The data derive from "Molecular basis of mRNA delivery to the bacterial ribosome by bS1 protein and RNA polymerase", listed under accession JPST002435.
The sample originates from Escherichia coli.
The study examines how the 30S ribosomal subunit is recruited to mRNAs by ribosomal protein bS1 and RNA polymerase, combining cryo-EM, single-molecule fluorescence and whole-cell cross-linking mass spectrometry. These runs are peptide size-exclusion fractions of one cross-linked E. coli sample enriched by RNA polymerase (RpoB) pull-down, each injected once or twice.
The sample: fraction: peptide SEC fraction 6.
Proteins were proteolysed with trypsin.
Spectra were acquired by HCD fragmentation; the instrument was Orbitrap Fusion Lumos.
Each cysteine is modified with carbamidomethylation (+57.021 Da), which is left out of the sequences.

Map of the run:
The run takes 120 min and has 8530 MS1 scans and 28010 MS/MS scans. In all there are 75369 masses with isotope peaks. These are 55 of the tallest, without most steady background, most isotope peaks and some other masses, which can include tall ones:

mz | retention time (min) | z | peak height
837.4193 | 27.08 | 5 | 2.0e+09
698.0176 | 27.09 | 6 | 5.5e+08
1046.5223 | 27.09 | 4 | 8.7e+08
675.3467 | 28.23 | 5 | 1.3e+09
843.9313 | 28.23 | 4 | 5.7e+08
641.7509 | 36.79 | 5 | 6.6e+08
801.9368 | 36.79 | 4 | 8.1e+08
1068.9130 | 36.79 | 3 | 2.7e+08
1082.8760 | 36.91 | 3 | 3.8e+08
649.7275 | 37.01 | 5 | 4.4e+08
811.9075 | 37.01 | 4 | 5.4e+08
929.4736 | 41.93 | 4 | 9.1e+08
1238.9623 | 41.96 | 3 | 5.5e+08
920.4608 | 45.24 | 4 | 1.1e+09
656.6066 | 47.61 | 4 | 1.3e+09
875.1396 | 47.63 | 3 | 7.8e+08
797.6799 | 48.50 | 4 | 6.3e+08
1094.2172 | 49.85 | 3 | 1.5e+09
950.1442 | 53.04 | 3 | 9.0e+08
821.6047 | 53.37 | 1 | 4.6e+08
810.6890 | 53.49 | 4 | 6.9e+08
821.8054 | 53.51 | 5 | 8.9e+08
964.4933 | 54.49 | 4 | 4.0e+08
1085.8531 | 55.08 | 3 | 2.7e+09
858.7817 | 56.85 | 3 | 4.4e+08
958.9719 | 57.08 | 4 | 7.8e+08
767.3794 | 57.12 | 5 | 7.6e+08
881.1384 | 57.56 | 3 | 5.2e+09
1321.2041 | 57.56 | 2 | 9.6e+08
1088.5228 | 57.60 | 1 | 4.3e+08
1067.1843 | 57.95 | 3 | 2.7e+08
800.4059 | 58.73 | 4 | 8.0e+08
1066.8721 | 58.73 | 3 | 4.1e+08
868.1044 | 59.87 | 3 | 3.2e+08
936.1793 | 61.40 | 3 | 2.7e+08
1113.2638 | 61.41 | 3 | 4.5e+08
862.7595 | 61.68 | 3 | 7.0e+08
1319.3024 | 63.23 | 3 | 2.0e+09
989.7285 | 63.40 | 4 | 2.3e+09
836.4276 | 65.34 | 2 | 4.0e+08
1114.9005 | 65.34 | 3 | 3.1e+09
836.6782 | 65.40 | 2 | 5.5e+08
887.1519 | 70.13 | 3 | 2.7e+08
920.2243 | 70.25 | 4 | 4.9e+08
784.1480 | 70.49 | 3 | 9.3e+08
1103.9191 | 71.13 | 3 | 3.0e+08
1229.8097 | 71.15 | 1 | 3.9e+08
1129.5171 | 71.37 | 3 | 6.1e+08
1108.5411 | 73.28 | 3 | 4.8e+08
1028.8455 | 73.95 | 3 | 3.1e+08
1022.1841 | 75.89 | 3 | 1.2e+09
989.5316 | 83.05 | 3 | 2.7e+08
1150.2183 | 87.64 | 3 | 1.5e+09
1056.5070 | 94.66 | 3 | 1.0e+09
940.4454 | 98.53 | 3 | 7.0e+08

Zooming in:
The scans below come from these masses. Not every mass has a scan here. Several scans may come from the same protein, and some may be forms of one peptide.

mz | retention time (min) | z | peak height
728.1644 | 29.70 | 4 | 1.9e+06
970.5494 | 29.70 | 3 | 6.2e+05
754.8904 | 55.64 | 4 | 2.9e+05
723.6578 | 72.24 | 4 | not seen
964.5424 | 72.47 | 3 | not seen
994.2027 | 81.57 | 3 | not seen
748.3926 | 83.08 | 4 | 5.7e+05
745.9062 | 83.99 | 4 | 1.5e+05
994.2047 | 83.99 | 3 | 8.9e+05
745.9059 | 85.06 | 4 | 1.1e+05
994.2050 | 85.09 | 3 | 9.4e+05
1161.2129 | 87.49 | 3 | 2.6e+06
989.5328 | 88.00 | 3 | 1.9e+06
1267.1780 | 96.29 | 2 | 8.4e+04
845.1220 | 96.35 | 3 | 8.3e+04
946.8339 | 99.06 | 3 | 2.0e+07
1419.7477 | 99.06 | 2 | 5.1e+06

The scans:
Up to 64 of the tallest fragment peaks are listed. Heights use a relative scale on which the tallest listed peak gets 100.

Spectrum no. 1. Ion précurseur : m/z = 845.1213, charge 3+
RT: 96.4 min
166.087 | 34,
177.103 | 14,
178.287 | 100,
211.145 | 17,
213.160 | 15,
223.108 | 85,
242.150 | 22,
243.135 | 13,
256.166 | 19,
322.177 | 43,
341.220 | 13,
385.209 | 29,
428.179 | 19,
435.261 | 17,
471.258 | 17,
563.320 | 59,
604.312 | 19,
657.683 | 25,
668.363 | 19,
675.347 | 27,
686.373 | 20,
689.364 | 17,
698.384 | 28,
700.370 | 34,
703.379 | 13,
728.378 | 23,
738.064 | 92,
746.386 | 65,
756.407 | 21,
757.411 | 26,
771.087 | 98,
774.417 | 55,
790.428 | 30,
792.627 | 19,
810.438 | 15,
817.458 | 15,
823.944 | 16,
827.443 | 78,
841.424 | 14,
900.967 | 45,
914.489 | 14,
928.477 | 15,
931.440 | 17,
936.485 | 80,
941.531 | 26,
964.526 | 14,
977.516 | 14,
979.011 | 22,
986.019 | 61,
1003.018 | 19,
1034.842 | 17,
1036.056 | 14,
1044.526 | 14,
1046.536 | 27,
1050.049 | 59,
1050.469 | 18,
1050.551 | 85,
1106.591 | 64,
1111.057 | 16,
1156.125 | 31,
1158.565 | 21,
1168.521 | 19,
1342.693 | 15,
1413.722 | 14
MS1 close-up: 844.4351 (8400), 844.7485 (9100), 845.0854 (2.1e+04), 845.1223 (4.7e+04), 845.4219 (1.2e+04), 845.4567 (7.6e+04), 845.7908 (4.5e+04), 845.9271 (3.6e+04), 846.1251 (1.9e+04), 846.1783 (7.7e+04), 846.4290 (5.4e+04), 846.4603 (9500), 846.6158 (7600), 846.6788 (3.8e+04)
Possible identities: {"AALESTLAAITESLKEGDAVQLVGF": 0.99}
Peak identities:
166.087 | 34 (y1),
177.103 | 14 (?),
178.287 | 100 (?),
211.145 | 17 (?),
213.160 | 15 (int(LV)),
223.108 | 85 (y2),
242.150 | 22 (int(QL)),
243.135 | 13 (int(LE)),
256.166 | 19 (b3),
322.177 | 43 (y3),
341.220 | 13 (int(VQL)),
385.209 | 29 (b4),
428.179 | 19 (?),
435.261 | 17 (y4),
471.258 | 17 (?),
563.320 | 59 (y5),
604.312 | 19 (?),
657.683 | 25 (?),
668.363 | 19 (b7-18),
675.347 | 27 (?),
686.373 | 20 (b7),
689.364 | 17 (?),
698.384 | 28 (?),
700.370 | 34 (?),
703.379 | 13 (?),
728.378 | 23 (?),
738.064 | 92 (?),
746.386 | 65 (y14^2),
756.407 | 21 (?),
757.411 | 26 (b8),
771.087 | 98 (?),
774.417 | 55 (?),
790.428 | 30 (?),
792.627 | 19 (?),
810.438 | 15 (b9-18),
817.458 | 15 (?),
823.944 | 16 (?),
827.443 | 78 (?),
841.424 | 14 (?),
900.967 | 45 (b18^2),
914.489 | 14 (?),
928.477 | 15 (?),
931.440 | 17 (?),
936.485 | 80 (b19^2),
941.531 | 26 (b10),
964.526 | 14 (?),
977.516 | 14 (?),
979.011 | 22 (?),
986.019 | 61 (b20^2),
1003.018 | 19 (?),
1034.842 | 17 (?),
1036.056 | 14 (?),
1044.526 | 14 (?),
1046.536 | 27 (?),
1050.049 | 59 (b21^2),
1050.469 | 18 (?),
1050.551 | 85 (b21^2 M+1),
1106.591 | 64 (b22^2),
1111.057 | 16 (?),
1156.125 | 31 (b23^2),
1158.565 | 21 (?),
1168.521 | 19 (?),
1342.693 | 15 (?),
1413.722 | 14 (?)

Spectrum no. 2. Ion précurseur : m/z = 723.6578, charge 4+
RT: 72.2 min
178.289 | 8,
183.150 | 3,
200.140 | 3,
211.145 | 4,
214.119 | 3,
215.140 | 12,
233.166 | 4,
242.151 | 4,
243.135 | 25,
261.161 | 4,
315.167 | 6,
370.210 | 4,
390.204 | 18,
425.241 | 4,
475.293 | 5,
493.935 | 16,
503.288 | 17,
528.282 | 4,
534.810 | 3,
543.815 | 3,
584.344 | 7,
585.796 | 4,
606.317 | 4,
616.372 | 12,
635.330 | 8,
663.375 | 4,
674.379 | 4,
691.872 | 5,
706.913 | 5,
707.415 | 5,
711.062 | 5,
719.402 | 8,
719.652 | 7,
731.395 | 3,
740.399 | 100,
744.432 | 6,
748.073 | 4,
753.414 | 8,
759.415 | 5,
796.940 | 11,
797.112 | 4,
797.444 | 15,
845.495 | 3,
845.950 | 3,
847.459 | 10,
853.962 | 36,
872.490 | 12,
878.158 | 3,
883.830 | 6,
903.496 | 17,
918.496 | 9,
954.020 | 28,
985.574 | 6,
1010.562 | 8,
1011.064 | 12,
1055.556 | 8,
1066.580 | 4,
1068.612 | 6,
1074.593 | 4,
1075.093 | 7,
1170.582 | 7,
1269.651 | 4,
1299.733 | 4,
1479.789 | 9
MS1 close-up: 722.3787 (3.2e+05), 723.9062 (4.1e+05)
Possible identities: {"IEFLIQQLTVNLPIVDHAGALHFFR": 0.99}
Peak identities:
178.289 | 8 (?),
183.150 | 3 (int(LP-28)),
200.140 | 3 (?),
211.145 | 4 (int(LP)),
214.119 | 3 (int(VN)),
215.140 | 12 (a2),
233.166 | 4 (int(FL-28)),
242.151 | 4 (int(IQ)),
243.135 | 25 (b2),
261.161 | 4 (int(FL)),
315.167 | 6 (int(TVN)),
370.210 | 4 (int(IQQ)),
390.204 | 18 (b3),
425.241 | 4 (int(PIVD)),
475.293 | 5 (a4),
493.935 | 16 (y13^3),
503.288 | 17 (b4),
528.282 | 4 (y9^2),
534.810 | 3 (?),
543.815 | 3 (?),
584.344 | 7 (?),
585.796 | 4 (y10^2),
606.317 | 4 (y4),
616.372 | 12 (b5),
635.330 | 8 (y11^2),
663.375 | 4 (?),
674.379 | 4 (?),
691.872 | 5 (y12^2),
706.913 | 5 (?),
707.415 | 5 (?),
711.062 | 5 (?),
719.402 | 8 (y5),
719.652 | 7 (?),
731.395 | 3 (y13-18^2),
740.399 | 100 (y13^2),
744.432 | 6 (b6),
748.073 | 4 (?),
753.414 | 8 (?),
759.415 | 5 (y20^3),
796.940 | 11 (y14^2),
797.112 | 4 (y21^3),
797.444 | 15 (y14^2 M+1),
845.495 | 3 (?),
845.950 | 3 (?),
847.459 | 10 (y7),
853.962 | 36 (y15^2),
872.490 | 12 (b7),
878.158 | 3 (?),
883.830 | 6 (y23^3),
903.496 | 17 (y16^2),
918.496 | 9 (y8),
954.020 | 28 (y17^2),
985.574 | 6 (b8),
1010.562 | 8 (y18^2),
1011.064 | 12 (y18^2 M+1),
1055.556 | 8 (y9),
1066.580 | 4 (?),
1068.612 | 6 (b9-18),
1074.593 | 4 (y19^2),
1075.093 | 7 (y19^2 M+1),
1170.582 | 7 (y10),
1269.651 | 4 (y11),
1299.733 | 4 (b11),
1479.789 | 9 (y13)

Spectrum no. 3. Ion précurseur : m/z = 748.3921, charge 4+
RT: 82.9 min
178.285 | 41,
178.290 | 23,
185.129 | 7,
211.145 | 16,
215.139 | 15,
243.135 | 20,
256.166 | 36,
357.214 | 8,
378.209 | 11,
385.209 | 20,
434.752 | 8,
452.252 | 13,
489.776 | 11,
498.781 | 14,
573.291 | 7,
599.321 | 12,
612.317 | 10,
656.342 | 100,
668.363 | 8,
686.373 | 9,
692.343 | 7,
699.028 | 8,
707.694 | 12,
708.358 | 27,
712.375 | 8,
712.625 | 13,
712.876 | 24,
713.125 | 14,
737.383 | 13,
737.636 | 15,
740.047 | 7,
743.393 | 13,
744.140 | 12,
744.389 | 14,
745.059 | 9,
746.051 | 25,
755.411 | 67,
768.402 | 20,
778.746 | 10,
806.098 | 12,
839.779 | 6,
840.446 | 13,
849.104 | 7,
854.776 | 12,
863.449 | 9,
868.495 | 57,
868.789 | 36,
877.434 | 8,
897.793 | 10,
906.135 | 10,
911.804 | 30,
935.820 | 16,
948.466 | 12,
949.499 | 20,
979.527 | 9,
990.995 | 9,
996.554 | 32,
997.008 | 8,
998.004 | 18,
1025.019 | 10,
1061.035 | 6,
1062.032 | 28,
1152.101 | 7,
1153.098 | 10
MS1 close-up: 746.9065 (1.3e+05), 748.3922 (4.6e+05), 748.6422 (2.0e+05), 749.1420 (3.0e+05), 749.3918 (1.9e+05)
Possible identities: {"AALESTLAAITESLKEGDAVQLVGFGTFK plus an aluminium ion in place of three protons (+23.958 Da), site not determined": 0.40}
Peak identities:
178.285 | 41 (?),
178.290 | 23 (?),
185.129 | 7 (int(AL)),
211.145 | 16 (?),
215.139 | 15 (int(TL)),
243.135 | 20 (int(LE)),
256.166 | 36 (b3),
357.214 | 8 (a4),
378.209 | 11 (y7^2),
385.209 | 20 (b4),
434.752 | 8 (y8^2),
452.252 | 13 (y4),
489.776 | 11 (y9-18^2),
498.781 | 14 (y9^2),
573.291 | 7 (b6),
599.321 | 12 (y5),
612.317 | 10 (?),
656.342 | 100 (y6),
668.363 | 8 (b7-18),
686.373 | 9 (b7),
692.343 | 7 (?),
699.028 | 8 (?),
707.694 | 12 (?),
708.358 | 27 (?),
712.375 | 8 (?),
712.625 | 13 (?),
712.876 | 24 (y27^4),
713.125 | 14 (y27^4 M+1),
737.383 | 13 (?),
737.636 | 15 (?),
740.047 | 7 (?),
743.393 | 13 (?),
744.140 | 12 (parent-17^4),
744.389 | 14 (parent-17^4 M+1),
745.059 | 9 (?),
746.051 | 25 (?),
755.411 | 67 (y7),
768.402 | 20 (?),
778.746 | 10 (?),
806.098 | 12 (?),
839.779 | 6 (?),
840.446 | 13 (y24^3),
849.104 | 7 (?),
854.776 | 12 (?),
863.449 | 9 (?),
868.495 | 57 (y8),
868.789 | 36 (?),
877.434 | 8 (?),
897.793 | 10 (?),
906.135 | 10 (?),
911.804 | 30 (?),
935.820 | 16 (?),
948.466 | 12 (b19^2),
949.499 | 20 (?),
979.527 | 9 (y9-17),
990.995 | 9 (?),
996.554 | 32 (y9),
997.008 | 8 (?),
998.004 | 18 (b20^2),
1025.019 | 10 (?),
1061.035 | 6 (?),
1062.032 | 28 (b21^2),
1152.101 | 7 (?),
1153.098 | 10 (y22^2)

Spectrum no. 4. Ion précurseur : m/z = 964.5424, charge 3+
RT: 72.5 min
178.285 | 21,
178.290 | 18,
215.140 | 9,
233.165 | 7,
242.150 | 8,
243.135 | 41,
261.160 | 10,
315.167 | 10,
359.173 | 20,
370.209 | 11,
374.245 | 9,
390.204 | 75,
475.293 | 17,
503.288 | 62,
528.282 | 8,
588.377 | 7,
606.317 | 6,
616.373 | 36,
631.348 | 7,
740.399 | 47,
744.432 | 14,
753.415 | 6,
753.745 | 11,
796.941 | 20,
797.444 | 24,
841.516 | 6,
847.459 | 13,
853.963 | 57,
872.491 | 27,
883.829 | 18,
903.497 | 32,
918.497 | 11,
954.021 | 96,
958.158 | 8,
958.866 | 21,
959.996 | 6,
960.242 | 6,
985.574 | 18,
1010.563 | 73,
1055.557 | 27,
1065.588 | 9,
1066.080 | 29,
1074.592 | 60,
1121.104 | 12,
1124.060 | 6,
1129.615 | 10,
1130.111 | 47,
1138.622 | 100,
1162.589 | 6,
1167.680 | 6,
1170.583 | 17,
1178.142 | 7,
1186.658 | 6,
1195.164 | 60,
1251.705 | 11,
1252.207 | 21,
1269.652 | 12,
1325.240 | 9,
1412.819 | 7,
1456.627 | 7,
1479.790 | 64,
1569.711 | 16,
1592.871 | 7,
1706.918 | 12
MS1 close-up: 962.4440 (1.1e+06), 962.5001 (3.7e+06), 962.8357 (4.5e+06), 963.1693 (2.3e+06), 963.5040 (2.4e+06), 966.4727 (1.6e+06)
Same neutral mass as scan 2, at another charge and at about the same time. The peaks in common include scan 2's y13^2, y14^2, y15^2, y16^2, y17^2, y18^2, y19^2 and y23^3.
Possible identities: {"IEFLIQQLTVNLPIVDHAGALHFFR": 0.99}
Peak identities:
178.285 | 21 (?),
178.290 | 18 (?),
215.140 | 9 (a2),
233.165 | 7 (int(FL-28)),
242.150 | 8 (int(IQ)),
243.135 | 41 (b2),
261.160 | 10 (int(FL)),
315.167 | 10 (int(TVN)),
359.173 | 20 (?),
370.209 | 11 (int(IQQ)),
374.245 | 9 (int(FLI)),
390.204 | 75 (b3),
475.293 | 17 (a4),
503.288 | 62 (b4),
528.282 | 8 (y9^2),
588.377 | 7 (a5),
606.317 | 6 (y4),
616.373 | 36 (b5),
631.348 | 7 (?),
740.399 | 47 (y13^2),
744.432 | 14 (b6),
753.415 | 6 (?),
753.745 | 11 (?),
796.941 | 20 (y14^2),
797.444 | 24 (y14^2 M+1),
841.516 | 6 (?),
847.459 | 13 (y7),
853.963 | 57 (y15^2),
872.491 | 27 (b7),
883.829 | 18 (y23^3),
903.497 | 32 (y16^2),
918.497 | 11 (y8),
954.021 | 96 (y17^2),
958.158 | 8 (?),
958.866 | 21 (parent-17^3),
959.996 | 6 (?),
960.242 | 6 (?),
985.574 | 18 (b8),
1010.563 | 73 (y18^2),
1055.557 | 27 (y9),
1065.588 | 9 (y19-18^2),
1066.080 | 29 (y19-17^2),
1074.592 | 60 (y19^2),
1121.104 | 12 (?),
1124.060 | 6 (?),
1129.615 | 10 (y20-18^2),
1130.111 | 47 (y20-17^2),
1138.622 | 100 (y20^2),
1162.589 | 6 (?),
1167.680 | 6 (b10-18),
1170.583 | 17 (y10),
1178.142 | 7 (?),
1186.658 | 6 (y21-17^2),
1195.164 | 60 (y21^2),
1251.705 | 11 (y22^2),
1252.207 | 21 (y22^2 M+1),
1269.652 | 12 (y11),
1325.240 | 9 (y23^2),
1412.819 | 7 (b12),
1456.627 | 7 (?),
1479.790 | 64 (y13),
1569.711 | 16 (?),
1592.871 | 7 (y14),
1706.918 | 12 (y15)

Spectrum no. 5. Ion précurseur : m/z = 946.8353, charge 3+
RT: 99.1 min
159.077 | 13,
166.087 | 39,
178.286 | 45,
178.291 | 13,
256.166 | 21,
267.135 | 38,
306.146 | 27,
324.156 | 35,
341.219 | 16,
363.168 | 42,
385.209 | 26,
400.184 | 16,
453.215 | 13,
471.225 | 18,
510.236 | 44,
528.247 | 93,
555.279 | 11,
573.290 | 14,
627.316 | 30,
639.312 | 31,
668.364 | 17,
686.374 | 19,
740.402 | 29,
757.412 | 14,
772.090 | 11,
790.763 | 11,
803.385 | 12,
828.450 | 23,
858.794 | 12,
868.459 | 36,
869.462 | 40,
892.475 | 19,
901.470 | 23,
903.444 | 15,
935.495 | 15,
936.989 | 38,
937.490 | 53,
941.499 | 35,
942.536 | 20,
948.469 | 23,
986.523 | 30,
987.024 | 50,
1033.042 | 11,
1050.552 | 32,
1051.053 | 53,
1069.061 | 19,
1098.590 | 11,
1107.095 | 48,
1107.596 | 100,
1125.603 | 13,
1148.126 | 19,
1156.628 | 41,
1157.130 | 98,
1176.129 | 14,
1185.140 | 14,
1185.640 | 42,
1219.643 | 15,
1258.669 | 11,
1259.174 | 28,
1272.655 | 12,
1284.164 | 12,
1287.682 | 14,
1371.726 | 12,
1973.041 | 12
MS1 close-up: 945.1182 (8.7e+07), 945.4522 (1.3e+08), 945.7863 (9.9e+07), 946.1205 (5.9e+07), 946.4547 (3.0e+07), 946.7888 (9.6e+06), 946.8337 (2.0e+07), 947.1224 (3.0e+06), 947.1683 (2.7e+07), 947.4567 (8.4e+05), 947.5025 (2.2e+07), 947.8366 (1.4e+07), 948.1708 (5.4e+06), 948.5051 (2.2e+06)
Compared with scan 1, this peptide measures about 305.14 Da heavier. The peaks in common include that scan's b3, b4, b7, b8 and y1. Moved by the same mass: that scan's y2 to 528.25 (y5 here), y3 to 627.32 (y6 here), y4 to 740.40 (y7 here), y5 to 868.46 (y8 here).
Possible identities: {"AALESTLAAITESLKEGDAVQLVGFGTF": 0.99}
Peak identities:
159.077 | 13 (?),
166.087 | 39 (y1),
178.286 | 45 (?),
178.291 | 13 (?),
256.166 | 21 (b3),
267.135 | 38 (y2),
306.146 | 27 (y3-18),
324.156 | 35 (y3),
341.219 | 16 (int(VQL)),
363.168 | 42 (int(GFGT)),
385.209 | 26 (b4),
400.184 | 16 (?),
453.215 | 13 (y4-18),
471.225 | 18 (y4),
510.236 | 44 (y5-18),
528.247 | 93 (y5),
555.279 | 11 (b6-18),
573.290 | 14 (b6),
627.316 | 30 (y6),
639.312 | 31 (?),
668.364 | 17 (b7-18),
686.374 | 19 (b7),
740.402 | 29 (y7),
757.412 | 14 (b8),
772.090 | 11 (?),
790.763 | 11 (?),
803.385 | 12 (?),
828.450 | 23 (b9),
858.794 | 12 (?),
868.459 | 36 (y8),
869.462 | 40 (y8 M+1),
892.475 | 19 (?),
901.470 | 23 (?),
903.444 | 15 (?),
935.495 | 15 (?),
936.989 | 38 (?),
937.490 | 53 (?),
941.499 | 35 (?),
942.536 | 20 (?),
948.469 | 23 (?),
986.523 | 30 (?),
987.024 | 50 (?),
1033.042 | 11 (?),
1050.552 | 32 (?),
1051.053 | 53 (?),
1069.061 | 19 (?),
1098.590 | 11 (?),
1107.095 | 48 (?),
1107.596 | 100 (?),
1125.603 | 13 (?),
1148.126 | 19 (?),
1156.628 | 41 (?),
1157.130 | 98 (?),
1176.129 | 14 (b24-17^2),
1185.140 | 14 (?),
1185.640 | 42 (?),
1219.643 | 15 (?),
1258.669 | 11 (?),
1259.174 | 28 (?),
1272.655 | 12 (?),
1284.164 | 12 (?),
1287.682 | 14 (?),
1371.726 | 12 (?),
1973.041 | 12 (?)

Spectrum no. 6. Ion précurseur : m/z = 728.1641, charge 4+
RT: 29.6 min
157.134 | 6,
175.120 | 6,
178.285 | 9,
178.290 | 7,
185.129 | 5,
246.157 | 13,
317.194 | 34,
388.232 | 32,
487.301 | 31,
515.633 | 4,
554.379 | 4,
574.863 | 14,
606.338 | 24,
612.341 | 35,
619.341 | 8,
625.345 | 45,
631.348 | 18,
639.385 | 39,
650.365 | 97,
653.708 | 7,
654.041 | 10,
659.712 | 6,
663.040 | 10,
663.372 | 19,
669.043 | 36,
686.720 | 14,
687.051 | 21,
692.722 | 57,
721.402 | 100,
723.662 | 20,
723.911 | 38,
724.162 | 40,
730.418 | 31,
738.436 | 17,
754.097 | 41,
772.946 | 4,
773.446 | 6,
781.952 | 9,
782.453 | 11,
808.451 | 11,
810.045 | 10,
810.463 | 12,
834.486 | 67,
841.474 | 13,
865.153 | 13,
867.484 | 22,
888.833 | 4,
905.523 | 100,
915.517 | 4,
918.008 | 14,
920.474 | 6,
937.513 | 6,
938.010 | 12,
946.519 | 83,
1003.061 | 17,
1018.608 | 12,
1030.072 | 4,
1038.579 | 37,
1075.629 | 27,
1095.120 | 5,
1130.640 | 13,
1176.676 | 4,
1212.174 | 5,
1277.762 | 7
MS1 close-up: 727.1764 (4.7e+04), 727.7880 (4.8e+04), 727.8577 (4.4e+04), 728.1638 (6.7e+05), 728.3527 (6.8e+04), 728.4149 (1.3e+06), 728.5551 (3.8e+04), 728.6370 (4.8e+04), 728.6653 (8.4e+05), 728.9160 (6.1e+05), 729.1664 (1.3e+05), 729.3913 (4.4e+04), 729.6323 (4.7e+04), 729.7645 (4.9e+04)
Possible identities: {"RGVLKPGVELVEPTSGNTGIALAYVAAAR": 0.99}
Peak identities:
157.134 | 6 (int(IA-28)),
175.120 | 6 (y1),
178.285 | 9 (?),
178.290 | 7 (?),
185.129 | 5 (int(IA)),
246.157 | 13 (y2),
317.194 | 34 (y3),
388.232 | 32 (y4),
487.301 | 31 (y5),
515.633 | 4 (?),
554.379 | 4 (b5),
574.863 | 14 (b11^2),
606.338 | 24 (?),
612.341 | 35 (b18^3),
619.341 | 8 (?),
625.345 | 45 (?),
631.348 | 18 (b19^3),
639.385 | 39 (b12^2),
650.365 | 97 (y6),
653.708 | 7 (?),
654.041 | 10 (?),
659.712 | 6 (?),
663.040 | 10 (?),
663.372 | 19 (?),
669.043 | 36 (b20^3),
686.720 | 14 (?),
687.051 | 21 (?),
692.722 | 57 (b21^3),
721.402 | 100 (y7),
723.662 | 20 (parent-18^4),
723.911 | 38 (parent-17^4),
724.162 | 40 (parent-17^4 M+1),
730.418 | 31 (b22^3),
738.436 | 17 (b14^2),
754.097 | 41 (b23^3),
772.946 | 4 (b15-18^2),
773.446 | 6 (b15-17^2),
781.952 | 9 (b15^2),
782.453 | 11 (b15^2 M+1),
808.451 | 11 (b24^3),
810.045 | 10 (?),
810.463 | 12 (b16^2),
834.486 | 67 (y8),
841.474 | 13 (b25^3),
865.153 | 13 (b26^3),
867.484 | 22 (b17^2),
888.833 | 4 (b27^3),
905.523 | 100 (y9),
915.517 | 4 (?),
918.008 | 14 (b18^2),
920.474 | 6 (?),
937.513 | 6 (b19-18^2),
938.010 | 12 (b19-17^2),
946.519 | 83 (b19^2),
1003.061 | 17 (b20^2),
1018.608 | 12 (y10),
1030.072 | 4 (b21-17^2),
1038.579 | 37 (b21^2),
1075.629 | 27 (y11),
1095.120 | 5 (b22^2),
1130.640 | 13 (b23^2),
1176.676 | 4 (y12),
1212.174 | 5 (b24^2),
1277.762 | 7 (b12)

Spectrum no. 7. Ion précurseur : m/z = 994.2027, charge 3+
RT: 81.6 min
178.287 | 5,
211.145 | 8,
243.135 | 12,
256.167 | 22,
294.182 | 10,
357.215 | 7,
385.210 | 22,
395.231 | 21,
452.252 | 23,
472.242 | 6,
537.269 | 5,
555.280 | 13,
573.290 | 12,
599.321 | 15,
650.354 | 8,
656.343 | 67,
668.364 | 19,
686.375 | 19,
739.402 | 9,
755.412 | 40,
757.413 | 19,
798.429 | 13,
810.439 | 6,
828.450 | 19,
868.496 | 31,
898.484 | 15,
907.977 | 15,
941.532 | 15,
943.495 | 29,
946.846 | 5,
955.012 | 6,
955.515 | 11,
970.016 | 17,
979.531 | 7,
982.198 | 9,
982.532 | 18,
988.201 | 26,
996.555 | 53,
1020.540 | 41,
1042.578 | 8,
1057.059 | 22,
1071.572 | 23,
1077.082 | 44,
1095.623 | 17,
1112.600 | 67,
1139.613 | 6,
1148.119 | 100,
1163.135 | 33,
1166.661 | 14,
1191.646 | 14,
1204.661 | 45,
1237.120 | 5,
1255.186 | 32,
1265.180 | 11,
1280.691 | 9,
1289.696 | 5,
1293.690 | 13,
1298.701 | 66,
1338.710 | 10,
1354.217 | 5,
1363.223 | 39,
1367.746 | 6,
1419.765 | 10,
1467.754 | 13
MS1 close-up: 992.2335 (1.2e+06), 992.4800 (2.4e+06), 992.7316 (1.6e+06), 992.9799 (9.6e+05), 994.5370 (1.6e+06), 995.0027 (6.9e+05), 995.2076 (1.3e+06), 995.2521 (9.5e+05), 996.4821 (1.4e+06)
Relative to scan 5, the neutral mass is about 142.10 Da heavier. Recurring here: that scan's b3, b4, b6, b7, b8 and b9.
Possible identities: {"AALESTLAAITE[+14.0157]SLKEGDAVQLVGFGTFK": 0.90}
Peak identities:
178.287 | 5 (?),
211.145 | 8 (?),
243.135 | 12 (int(LE)),
256.167 | 22 (b3),
294.182 | 10 (y2),
357.215 | 7 (a4),
385.210 | 22 (b4),
395.231 | 21 (y3),
452.252 | 23 (y4),
472.242 | 6 (b5),
537.269 | 5 (?),
555.280 | 13 (b6-18),
573.290 | 12 (b6),
599.321 | 15 (y5),
650.354 | 8 (?),
656.343 | 67 (y6),
668.364 | 19 (b7-18),
686.375 | 19 (b7),
739.402 | 9 (b8-18),
755.412 | 40 (y7),
757.413 | 19 (b8),
798.429 | 13 (y15^2),
810.439 | 6 (b9-18),
828.450 | 19 (b9),
868.496 | 31 (y8),
898.484 | 15 (y17^2),
907.977 | 15 (b18^2),
941.532 | 15 (b10),
943.495 | 29 (b19^2),
946.846 | 5 (y27^3),
955.012 | 6 (?),
955.515 | 11 (?),
970.016 | 17 (y18^2),
979.531 | 7 (y9-17),
982.198 | 9 (?),
982.532 | 18 (?),
988.201 | 26 (parent-18^3),
996.555 | 53 (y9),
1020.540 | 41 (y19^2),
1042.578 | 8 (b11),
1057.059 | 22 (b21^2),
1071.572 | 23 (?),
1077.082 | 44 (y20^2),
1095.623 | 17 (y10),
1112.600 | 67 (y21^2),
1139.613 | 6 (y22-17^2),
1148.119 | 100 (y22^2),
1163.135 | 33 (b23^2),
1166.661 | 14 (y11),
1191.646 | 14 (b24^2),
1204.661 | 45 (y23^2),
1237.120 | 5 (?),
1255.186 | 32 (y24^2),
1265.180 | 11 (b25^2),
1280.691 | 9 (?),
1289.696 | 5 (y25-18^2),
1293.690 | 13 (b26^2),
1298.701 | 66 (y25^2),
1338.710 | 10 (y13),
1354.217 | 5 (y26-18^2),
1363.223 | 39 (y26^2),
1367.746 | 6 (b14-18),
1419.765 | 10 (y27^2),
1467.754 | 13 (y14)

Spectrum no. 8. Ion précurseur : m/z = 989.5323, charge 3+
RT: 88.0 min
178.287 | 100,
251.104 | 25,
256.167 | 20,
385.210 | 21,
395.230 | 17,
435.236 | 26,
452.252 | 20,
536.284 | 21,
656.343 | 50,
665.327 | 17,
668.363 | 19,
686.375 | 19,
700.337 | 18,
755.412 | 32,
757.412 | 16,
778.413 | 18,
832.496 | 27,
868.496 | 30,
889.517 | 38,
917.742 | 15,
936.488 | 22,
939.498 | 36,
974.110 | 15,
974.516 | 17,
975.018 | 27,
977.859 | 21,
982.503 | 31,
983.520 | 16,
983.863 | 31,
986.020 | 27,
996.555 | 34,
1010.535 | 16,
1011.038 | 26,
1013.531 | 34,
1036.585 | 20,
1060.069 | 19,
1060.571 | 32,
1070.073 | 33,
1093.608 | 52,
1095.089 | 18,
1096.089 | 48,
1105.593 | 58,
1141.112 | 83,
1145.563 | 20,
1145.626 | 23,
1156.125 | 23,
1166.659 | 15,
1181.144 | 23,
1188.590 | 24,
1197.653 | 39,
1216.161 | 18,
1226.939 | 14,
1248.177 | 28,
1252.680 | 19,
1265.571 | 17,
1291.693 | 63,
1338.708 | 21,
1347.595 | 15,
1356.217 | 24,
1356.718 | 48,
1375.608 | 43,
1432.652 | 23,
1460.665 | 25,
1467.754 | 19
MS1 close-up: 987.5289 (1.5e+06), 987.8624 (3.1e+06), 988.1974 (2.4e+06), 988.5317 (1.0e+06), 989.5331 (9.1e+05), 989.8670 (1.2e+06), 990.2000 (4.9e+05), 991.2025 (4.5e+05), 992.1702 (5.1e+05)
Compared with scan 7, this peptide measures about 14.01 Da lighter. The peaks in common include that scan's y4, y6, y7, y8, y9, y11, y13 and y14. Moved by the same mass, divided by the ion's charge: scan 7's b19^2 to 936.49, b23^2 to 1156.13, y19^2 to 1013.53, y20^2 to 1070.07, y21^2 to 1105.59.
Possible identities: {"AALESTLAAITESLKEGDAVQLVGFGTFK": 0.99}
Peak identities:
178.287 | 100 (?),
251.104 | 25 (?),
256.167 | 20 (b3),
385.210 | 21 (b4),
395.230 | 17 (y3),
435.236 | 26 (?),
452.252 | 20 (y4),
536.284 | 21 (?),
656.343 | 50 (y6),
665.327 | 17 (?),
668.363 | 19 (b7-18),
686.375 | 19 (b7),
700.337 | 18 (?),
755.412 | 32 (y7),
757.412 | 16 (b8),
778.413 | 18 (?),
832.496 | 27 (?),
868.496 | 30 (y8),
889.517 | 38 (?),
917.742 | 15 (?),
936.488 | 22 (b19^2),
939.498 | 36 (?),
974.110 | 15 (?),
974.516 | 17 (?),
975.018 | 27 (?),
977.859 | 21 (?),
982.503 | 31 (?),
983.520 | 16 (parent-18^3),
983.863 | 31 (parent-17^3),
986.020 | 27 (b20^2),
996.555 | 34 (y9),
1010.535 | 16 (?),
1011.038 | 26 (?),
1013.531 | 34 (y19^2),
1036.585 | 20 (?),
1060.069 | 19 (?),
1060.571 | 32 (?),
1070.073 | 33 (y20^2),
1093.608 | 52 (?),
1095.089 | 18 (?),
1096.089 | 48 (?),
1105.593 | 58 (y21^2),
1141.112 | 83 (y22^2),
1145.563 | 20 (?),
1145.626 | 23 (?),
1156.125 | 23 (b23^2),
1166.659 | 15 (y11),
1181.144 | 23 (?),
1188.590 | 24 (?),
1197.653 | 39 (y23^2),
1216.161 | 18 (?),
1226.939 | 14 (?),
1248.177 | 28 (y24^2),
1252.680 | 19 (?),
1265.571 | 17 (?),
1291.693 | 63 (y25^2),
1338.708 | 21 (y13),
1347.595 | 15 (?),
1356.217 | 24 (y26^2),
1356.718 | 48 (y26^2 M+1),
1375.608 | 43 (?),
1432.652 | 23 (?),
1460.665 | 25 (?),
1467.754 | 19 (y14)

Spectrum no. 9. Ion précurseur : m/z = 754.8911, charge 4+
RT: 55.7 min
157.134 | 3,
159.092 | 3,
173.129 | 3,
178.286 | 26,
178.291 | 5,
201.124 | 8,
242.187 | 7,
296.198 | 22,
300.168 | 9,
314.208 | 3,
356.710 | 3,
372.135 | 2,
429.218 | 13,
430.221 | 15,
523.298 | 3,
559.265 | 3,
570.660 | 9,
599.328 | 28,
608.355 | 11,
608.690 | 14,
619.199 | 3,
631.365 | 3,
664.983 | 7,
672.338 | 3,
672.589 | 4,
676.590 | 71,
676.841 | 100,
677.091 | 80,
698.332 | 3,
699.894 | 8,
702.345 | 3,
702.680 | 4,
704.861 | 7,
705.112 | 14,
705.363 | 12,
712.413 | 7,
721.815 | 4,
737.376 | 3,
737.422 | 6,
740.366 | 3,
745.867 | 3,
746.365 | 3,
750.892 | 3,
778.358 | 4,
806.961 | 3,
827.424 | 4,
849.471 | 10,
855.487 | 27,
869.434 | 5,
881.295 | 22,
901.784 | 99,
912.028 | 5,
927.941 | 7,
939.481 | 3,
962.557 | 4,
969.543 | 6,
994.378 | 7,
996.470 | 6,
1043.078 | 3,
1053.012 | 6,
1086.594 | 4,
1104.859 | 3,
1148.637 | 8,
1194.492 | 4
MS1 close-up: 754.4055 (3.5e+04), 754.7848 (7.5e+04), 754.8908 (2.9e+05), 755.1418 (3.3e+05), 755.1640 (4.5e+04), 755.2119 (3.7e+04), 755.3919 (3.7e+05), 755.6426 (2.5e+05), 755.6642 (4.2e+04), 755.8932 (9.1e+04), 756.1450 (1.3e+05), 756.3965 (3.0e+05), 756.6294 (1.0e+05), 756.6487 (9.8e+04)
Possible identities: {"LSIPGGCCSFDLPTLHIWLHLPQAQR": 0.99}
Peak identities:
157.134 | 3 (?),
159.092 | 3 (Imm-W),
173.129 | 3 (a2),
178.286 | 26 (?),
178.291 | 5 (?),
201.124 | 8 (b2),
242.187 | 7 (?),
296.198 | 22 (b3-18),
300.168 | 9 (y5^2),
314.208 | 3 (b3),
356.710 | 3 (y6^2),
372.135 | 2 (int(PGGC)),
429.218 | 13 (?),
430.221 | 15 (?),
523.298 | 3 (?),
559.265 | 3 (?),
570.660 | 9 (y14^3),
599.328 | 28 (y5),
608.355 | 11 (y15^3),
608.690 | 14 (y15^3 M+1),
619.199 | 3 (int(PGGCCS)),
631.365 | 3 (y10^2),
664.983 | 7 (?),
672.338 | 3 (?),
672.589 | 4 (?),
676.590 | 71 (y23^4),
676.841 | 100 (y23^4 M+1),
677.091 | 80 (y23^4 M+2),
698.332 | 3 (?),
699.894 | 8 (y11^2),
702.345 | 3 (?),
702.680 | 4 (?),
704.861 | 7 (y24^4),
705.112 | 14 (y24^4 M+1),
705.363 | 12 (y24^4 M+2),
712.413 | 7 (y6),
721.815 | 4 (?),
737.376 | 3 (?),
737.422 | 6 (?),
740.366 | 3 (?),
745.867 | 3 (?),
746.365 | 3 (?),
750.892 | 3 (?),
778.358 | 4 (?),
806.961 | 3 (y13^2),
827.424 | 4 (?),
849.471 | 10 (y7),
855.487 | 27 (y14^2),
869.434 | 5 (y22^3),
881.295 | 22 (?),
901.784 | 99 (y23^3),
912.028 | 5 (y15^2),
927.941 | 7 (?),
939.481 | 3 (y24^3),
962.557 | 4 (y8),
969.543 | 6 (y16^2),
994.378 | 7 (?),
996.470 | 6 (?),
1043.078 | 3 (y17^2),
1053.012 | 6 (?),
1086.594 | 4 (y18^2),
1104.859 | 3 (?),
1148.637 | 8 (y9),
1194.492 | 4 (b11)

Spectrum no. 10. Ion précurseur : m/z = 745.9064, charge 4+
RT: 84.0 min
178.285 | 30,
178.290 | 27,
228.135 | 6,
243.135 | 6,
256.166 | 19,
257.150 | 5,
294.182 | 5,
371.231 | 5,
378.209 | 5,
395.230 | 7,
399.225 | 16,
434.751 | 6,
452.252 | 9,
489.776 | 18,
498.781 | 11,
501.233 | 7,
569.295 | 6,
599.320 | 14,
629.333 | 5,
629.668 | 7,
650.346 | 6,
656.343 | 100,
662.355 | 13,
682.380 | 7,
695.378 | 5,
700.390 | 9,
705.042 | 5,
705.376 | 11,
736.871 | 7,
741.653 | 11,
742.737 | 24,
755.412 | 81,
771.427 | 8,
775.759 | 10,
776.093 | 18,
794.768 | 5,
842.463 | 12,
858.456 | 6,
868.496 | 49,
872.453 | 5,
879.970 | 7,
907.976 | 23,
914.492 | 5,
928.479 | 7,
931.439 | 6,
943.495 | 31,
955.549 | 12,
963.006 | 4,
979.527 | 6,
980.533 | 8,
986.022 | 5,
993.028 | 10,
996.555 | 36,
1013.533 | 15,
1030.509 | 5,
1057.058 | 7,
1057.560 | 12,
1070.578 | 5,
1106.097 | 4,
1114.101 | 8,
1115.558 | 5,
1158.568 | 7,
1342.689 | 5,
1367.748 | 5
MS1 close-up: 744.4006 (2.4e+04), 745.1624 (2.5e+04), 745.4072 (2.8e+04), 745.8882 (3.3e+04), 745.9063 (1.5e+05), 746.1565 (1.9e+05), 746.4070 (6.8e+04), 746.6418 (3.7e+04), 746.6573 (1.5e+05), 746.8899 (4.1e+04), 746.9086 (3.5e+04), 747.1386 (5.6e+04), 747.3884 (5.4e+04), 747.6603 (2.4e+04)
Same neutral mass as scan 7, in a different charge state, but 2 min later. A modification may sit on another residue here, which would move the fragments between the two sites. Shared peaks include that scan's y2, y3, y4, y5, y6, y7, y8 and y9.
Possible identities: {"AALE[+14.0157]STLAAITESLKEGDAVQLVGFGTFK": 0.90}
Peak identities:
178.285 | 30 (?),
178.290 | 27 (?),
228.135 | 6 (int(VQ)),
243.135 | 6 (?),
256.166 | 19 (b3),
257.150 | 5 (int(LE[+14.0157])),
294.182 | 5 (y2),
371.231 | 5 (a4),
378.209 | 5 (y7^2),
395.230 | 7 (y3),
399.225 | 16 (b4),
434.751 | 6 (y8^2),
452.252 | 9 (y4),
489.776 | 18 (y9-18^2),
498.781 | 11 (y9^2),
501.233 | 7 (?),
569.295 | 6 (b6-18),
599.320 | 14 (y5),
629.333 | 5 (?),
629.668 | 7 (?),
650.346 | 6 (?),
656.343 | 100 (y6),
662.355 | 13 (?),
682.380 | 7 (b7-18),
695.378 | 5 (?),
700.390 | 9 (b7),
705.042 | 5 (?),
705.376 | 11 (?),
736.871 | 7 (?),
741.653 | 11 (parent-17^4),
742.737 | 24 (?),
755.412 | 81 (y7),
771.427 | 8 (b8),
775.759 | 10 (?),
776.093 | 18 (?),
794.768 | 5 (?),
842.463 | 12 (b9),
858.456 | 6 (?),
868.496 | 49 (y8),
872.453 | 5 (?),
879.970 | 7 (?),
907.976 | 23 (b18^2),
914.492 | 5 (?),
928.479 | 7 (?),
931.439 | 6 (?),
943.495 | 31 (b19^2),
955.549 | 12 (b10),
963.006 | 4 (y18^2),
979.527 | 6 (y9-17),
980.533 | 8 (?),
986.022 | 5 (?),
993.028 | 10 (b20^2),
996.555 | 36 (y9),
1013.533 | 15 (y19^2),
1030.509 | 5 (?),
1057.058 | 7 (b21^2),
1057.560 | 12 (b21^2 M+1),
1070.578 | 5 (?),
1106.097 | 4 (?),
1114.101 | 8 (?),
1115.558 | 5 (?),
1158.568 | 7 (?),
1342.689 | 5 (?),
1367.748 | 5 (b14-18)

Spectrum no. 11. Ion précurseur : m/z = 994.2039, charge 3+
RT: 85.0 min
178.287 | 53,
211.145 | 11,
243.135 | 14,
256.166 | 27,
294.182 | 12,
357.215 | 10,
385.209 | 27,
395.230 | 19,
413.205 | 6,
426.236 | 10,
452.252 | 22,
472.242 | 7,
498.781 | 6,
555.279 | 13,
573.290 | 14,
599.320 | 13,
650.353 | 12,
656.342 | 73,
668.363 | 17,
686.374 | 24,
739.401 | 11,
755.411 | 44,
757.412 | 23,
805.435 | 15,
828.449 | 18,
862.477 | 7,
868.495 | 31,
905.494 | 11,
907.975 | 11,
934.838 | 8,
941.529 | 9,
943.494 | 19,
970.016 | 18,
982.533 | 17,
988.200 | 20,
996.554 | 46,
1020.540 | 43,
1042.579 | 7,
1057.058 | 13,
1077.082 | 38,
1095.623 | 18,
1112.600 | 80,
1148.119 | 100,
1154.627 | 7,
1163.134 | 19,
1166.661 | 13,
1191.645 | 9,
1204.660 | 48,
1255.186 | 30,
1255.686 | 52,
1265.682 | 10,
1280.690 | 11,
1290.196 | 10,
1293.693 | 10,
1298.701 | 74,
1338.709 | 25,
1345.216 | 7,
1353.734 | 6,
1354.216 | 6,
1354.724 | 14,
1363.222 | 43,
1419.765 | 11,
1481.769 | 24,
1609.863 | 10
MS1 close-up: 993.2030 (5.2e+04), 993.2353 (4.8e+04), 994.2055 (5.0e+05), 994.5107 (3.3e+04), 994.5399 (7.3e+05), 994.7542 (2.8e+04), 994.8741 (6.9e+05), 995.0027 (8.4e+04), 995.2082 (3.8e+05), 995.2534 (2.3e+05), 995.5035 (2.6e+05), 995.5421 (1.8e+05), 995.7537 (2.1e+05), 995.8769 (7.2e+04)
The same precursor as scan 7, but 3 min later. A modification may sit on another residue here, which would move the fragments between the two sites. Recurring here: that scan's y20^2, y21^2, y22^2, y23^2, y24^2, y25^2, y26^2 and y27^2.
Possible identities: {"AALESTLAAITESLKE[+14.0157]GDAVQLVGFGTFK": 0.90}
Peak identities:
178.287 | 53 (?),
211.145 | 11 (?),
243.135 | 14 (int(LE)),
256.166 | 27 (b3),
294.182 | 12 (y2),
357.215 | 10 (a4),
385.209 | 27 (b4),
395.230 | 19 (y3),
413.205 | 6 (?),
426.236 | 10 (y8-17^2),
452.252 | 22 (y4),
472.242 | 7 (b5),
498.781 | 6 (y9^2),
555.279 | 13 (b6-18),
573.290 | 14 (b6),
599.320 | 13 (y5),
650.353 | 12 (?),
656.342 | 73 (y6),
668.363 | 17 (b7-18),
686.374 | 24 (b7),
739.401 | 11 (b8-18),
755.411 | 44 (y7),
757.412 | 23 (b8),
805.435 | 15 (y15^2),
828.449 | 18 (b9),
862.477 | 7 (?),
868.495 | 31 (y8),
905.494 | 11 (y17^2),
907.975 | 11 (b18^2),
934.838 | 8 (?),
941.529 | 9 (b10),
943.494 | 19 (b19^2),
970.016 | 18 (y18^2),
982.533 | 17 (?),
988.200 | 20 (parent-18^3),
996.554 | 46 (y9),
1020.540 | 43 (y19^2),
1042.579 | 7 (b11),
1057.058 | 13 (b21^2),
1077.082 | 38 (y20^2),
1095.623 | 18 (y10),
1112.600 | 80 (y21^2),
1148.119 | 100 (y22^2),
1154.627 | 7 (b23-17^2),
1163.134 | 19 (b23^2),
1166.661 | 13 (y11),
1191.645 | 9 (b24^2),
1204.660 | 48 (y23^2),
1255.186 | 30 (y24^2),
1255.686 | 52 (y24^2 M+1),
1265.682 | 10 (?),
1280.690 | 11 (?),
1290.196 | 10 (y25-17^2),
1293.693 | 10 (b26^2),
1298.701 | 74 (y25^2),
1338.709 | 25 (y13),
1345.216 | 7 (?),
1353.734 | 6 (b14-18),
1354.216 | 6 (y26-18^2),
1354.724 | 14 (y26-18^2 M+1),
1363.222 | 43 (y26^2),
1419.765 | 11 (y27^2),
1481.769 | 24 (y14),
1609.863 | 10 (y15)

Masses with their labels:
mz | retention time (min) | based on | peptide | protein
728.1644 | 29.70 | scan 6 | RGVLKPGVELVEPTSGNTGIALAYVAAAR | cysK
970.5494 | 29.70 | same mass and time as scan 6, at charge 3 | RGVLKPGVELVEPTSGNTGIALAYVAAAR | cysK
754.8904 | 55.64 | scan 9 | LSIPGGCCSFDLPTLHIWLHLPQAQR | zapD
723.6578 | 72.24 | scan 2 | IEFLIQQLTVNLPIVDHAGALHFFR | zapD
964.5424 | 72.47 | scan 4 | IEFLIQQLTVNLPIVDHAGALHFFR | zapD
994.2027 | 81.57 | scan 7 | AALESTLAAITE[+14.0157]SLKEGDAVQLVGFGTFK | hupA
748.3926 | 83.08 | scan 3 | AALESTLAAITESLKEGDAVQLVGFGTFK plus an aluminium ion in place of three protons (+23.958 Da), site not determined (only a guess) | hupA, if the peptide is right
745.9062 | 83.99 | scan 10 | AALE[+14.0157]STLAAITESLKEGDAVQLVGFGTFK | hupA
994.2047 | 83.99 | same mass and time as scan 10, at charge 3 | AALE[+14.0157]STLAAITESLKEGDAVQLVGFGTFK | hupA
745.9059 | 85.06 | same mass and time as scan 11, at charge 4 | AALESTLAAITESLKE[+14.0157]GDAVQLVGFGTFK | hupA
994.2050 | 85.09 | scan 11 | AALESTLAAITESLKE[+14.0157]GDAVQLVGFGTFK | hupA
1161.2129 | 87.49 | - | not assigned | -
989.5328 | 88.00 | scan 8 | AALESTLAAITESLKEGDAVQLVGFGTFK | hupA
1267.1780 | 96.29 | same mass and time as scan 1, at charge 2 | AALESTLAAITESLKEGDAVQLVGF | hupA
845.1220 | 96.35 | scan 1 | AALESTLAAITESLKEGDAVQLVGF | hupA
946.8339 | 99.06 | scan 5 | AALESTLAAITESLKEGDAVQLVGFGTF | hupA
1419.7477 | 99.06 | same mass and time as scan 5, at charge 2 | AALESTLAAITESLKEGDAVQLVGFGTF | hupA

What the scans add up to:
- Scans 1, 5, 7, 8, 10 and 11: 3 peptides of DNA-binding protein HU-alpha (hupA, P0ACF2). These scans cover residues 23-51 of its 90 residues. Scan 3 may belong here too.
- Scans 2, 4 and 9: 2 peptides of Cell division protein ZapD (zapD, Q8X988). These scans cover residues 21-45 and 125-150 of its 247 residues.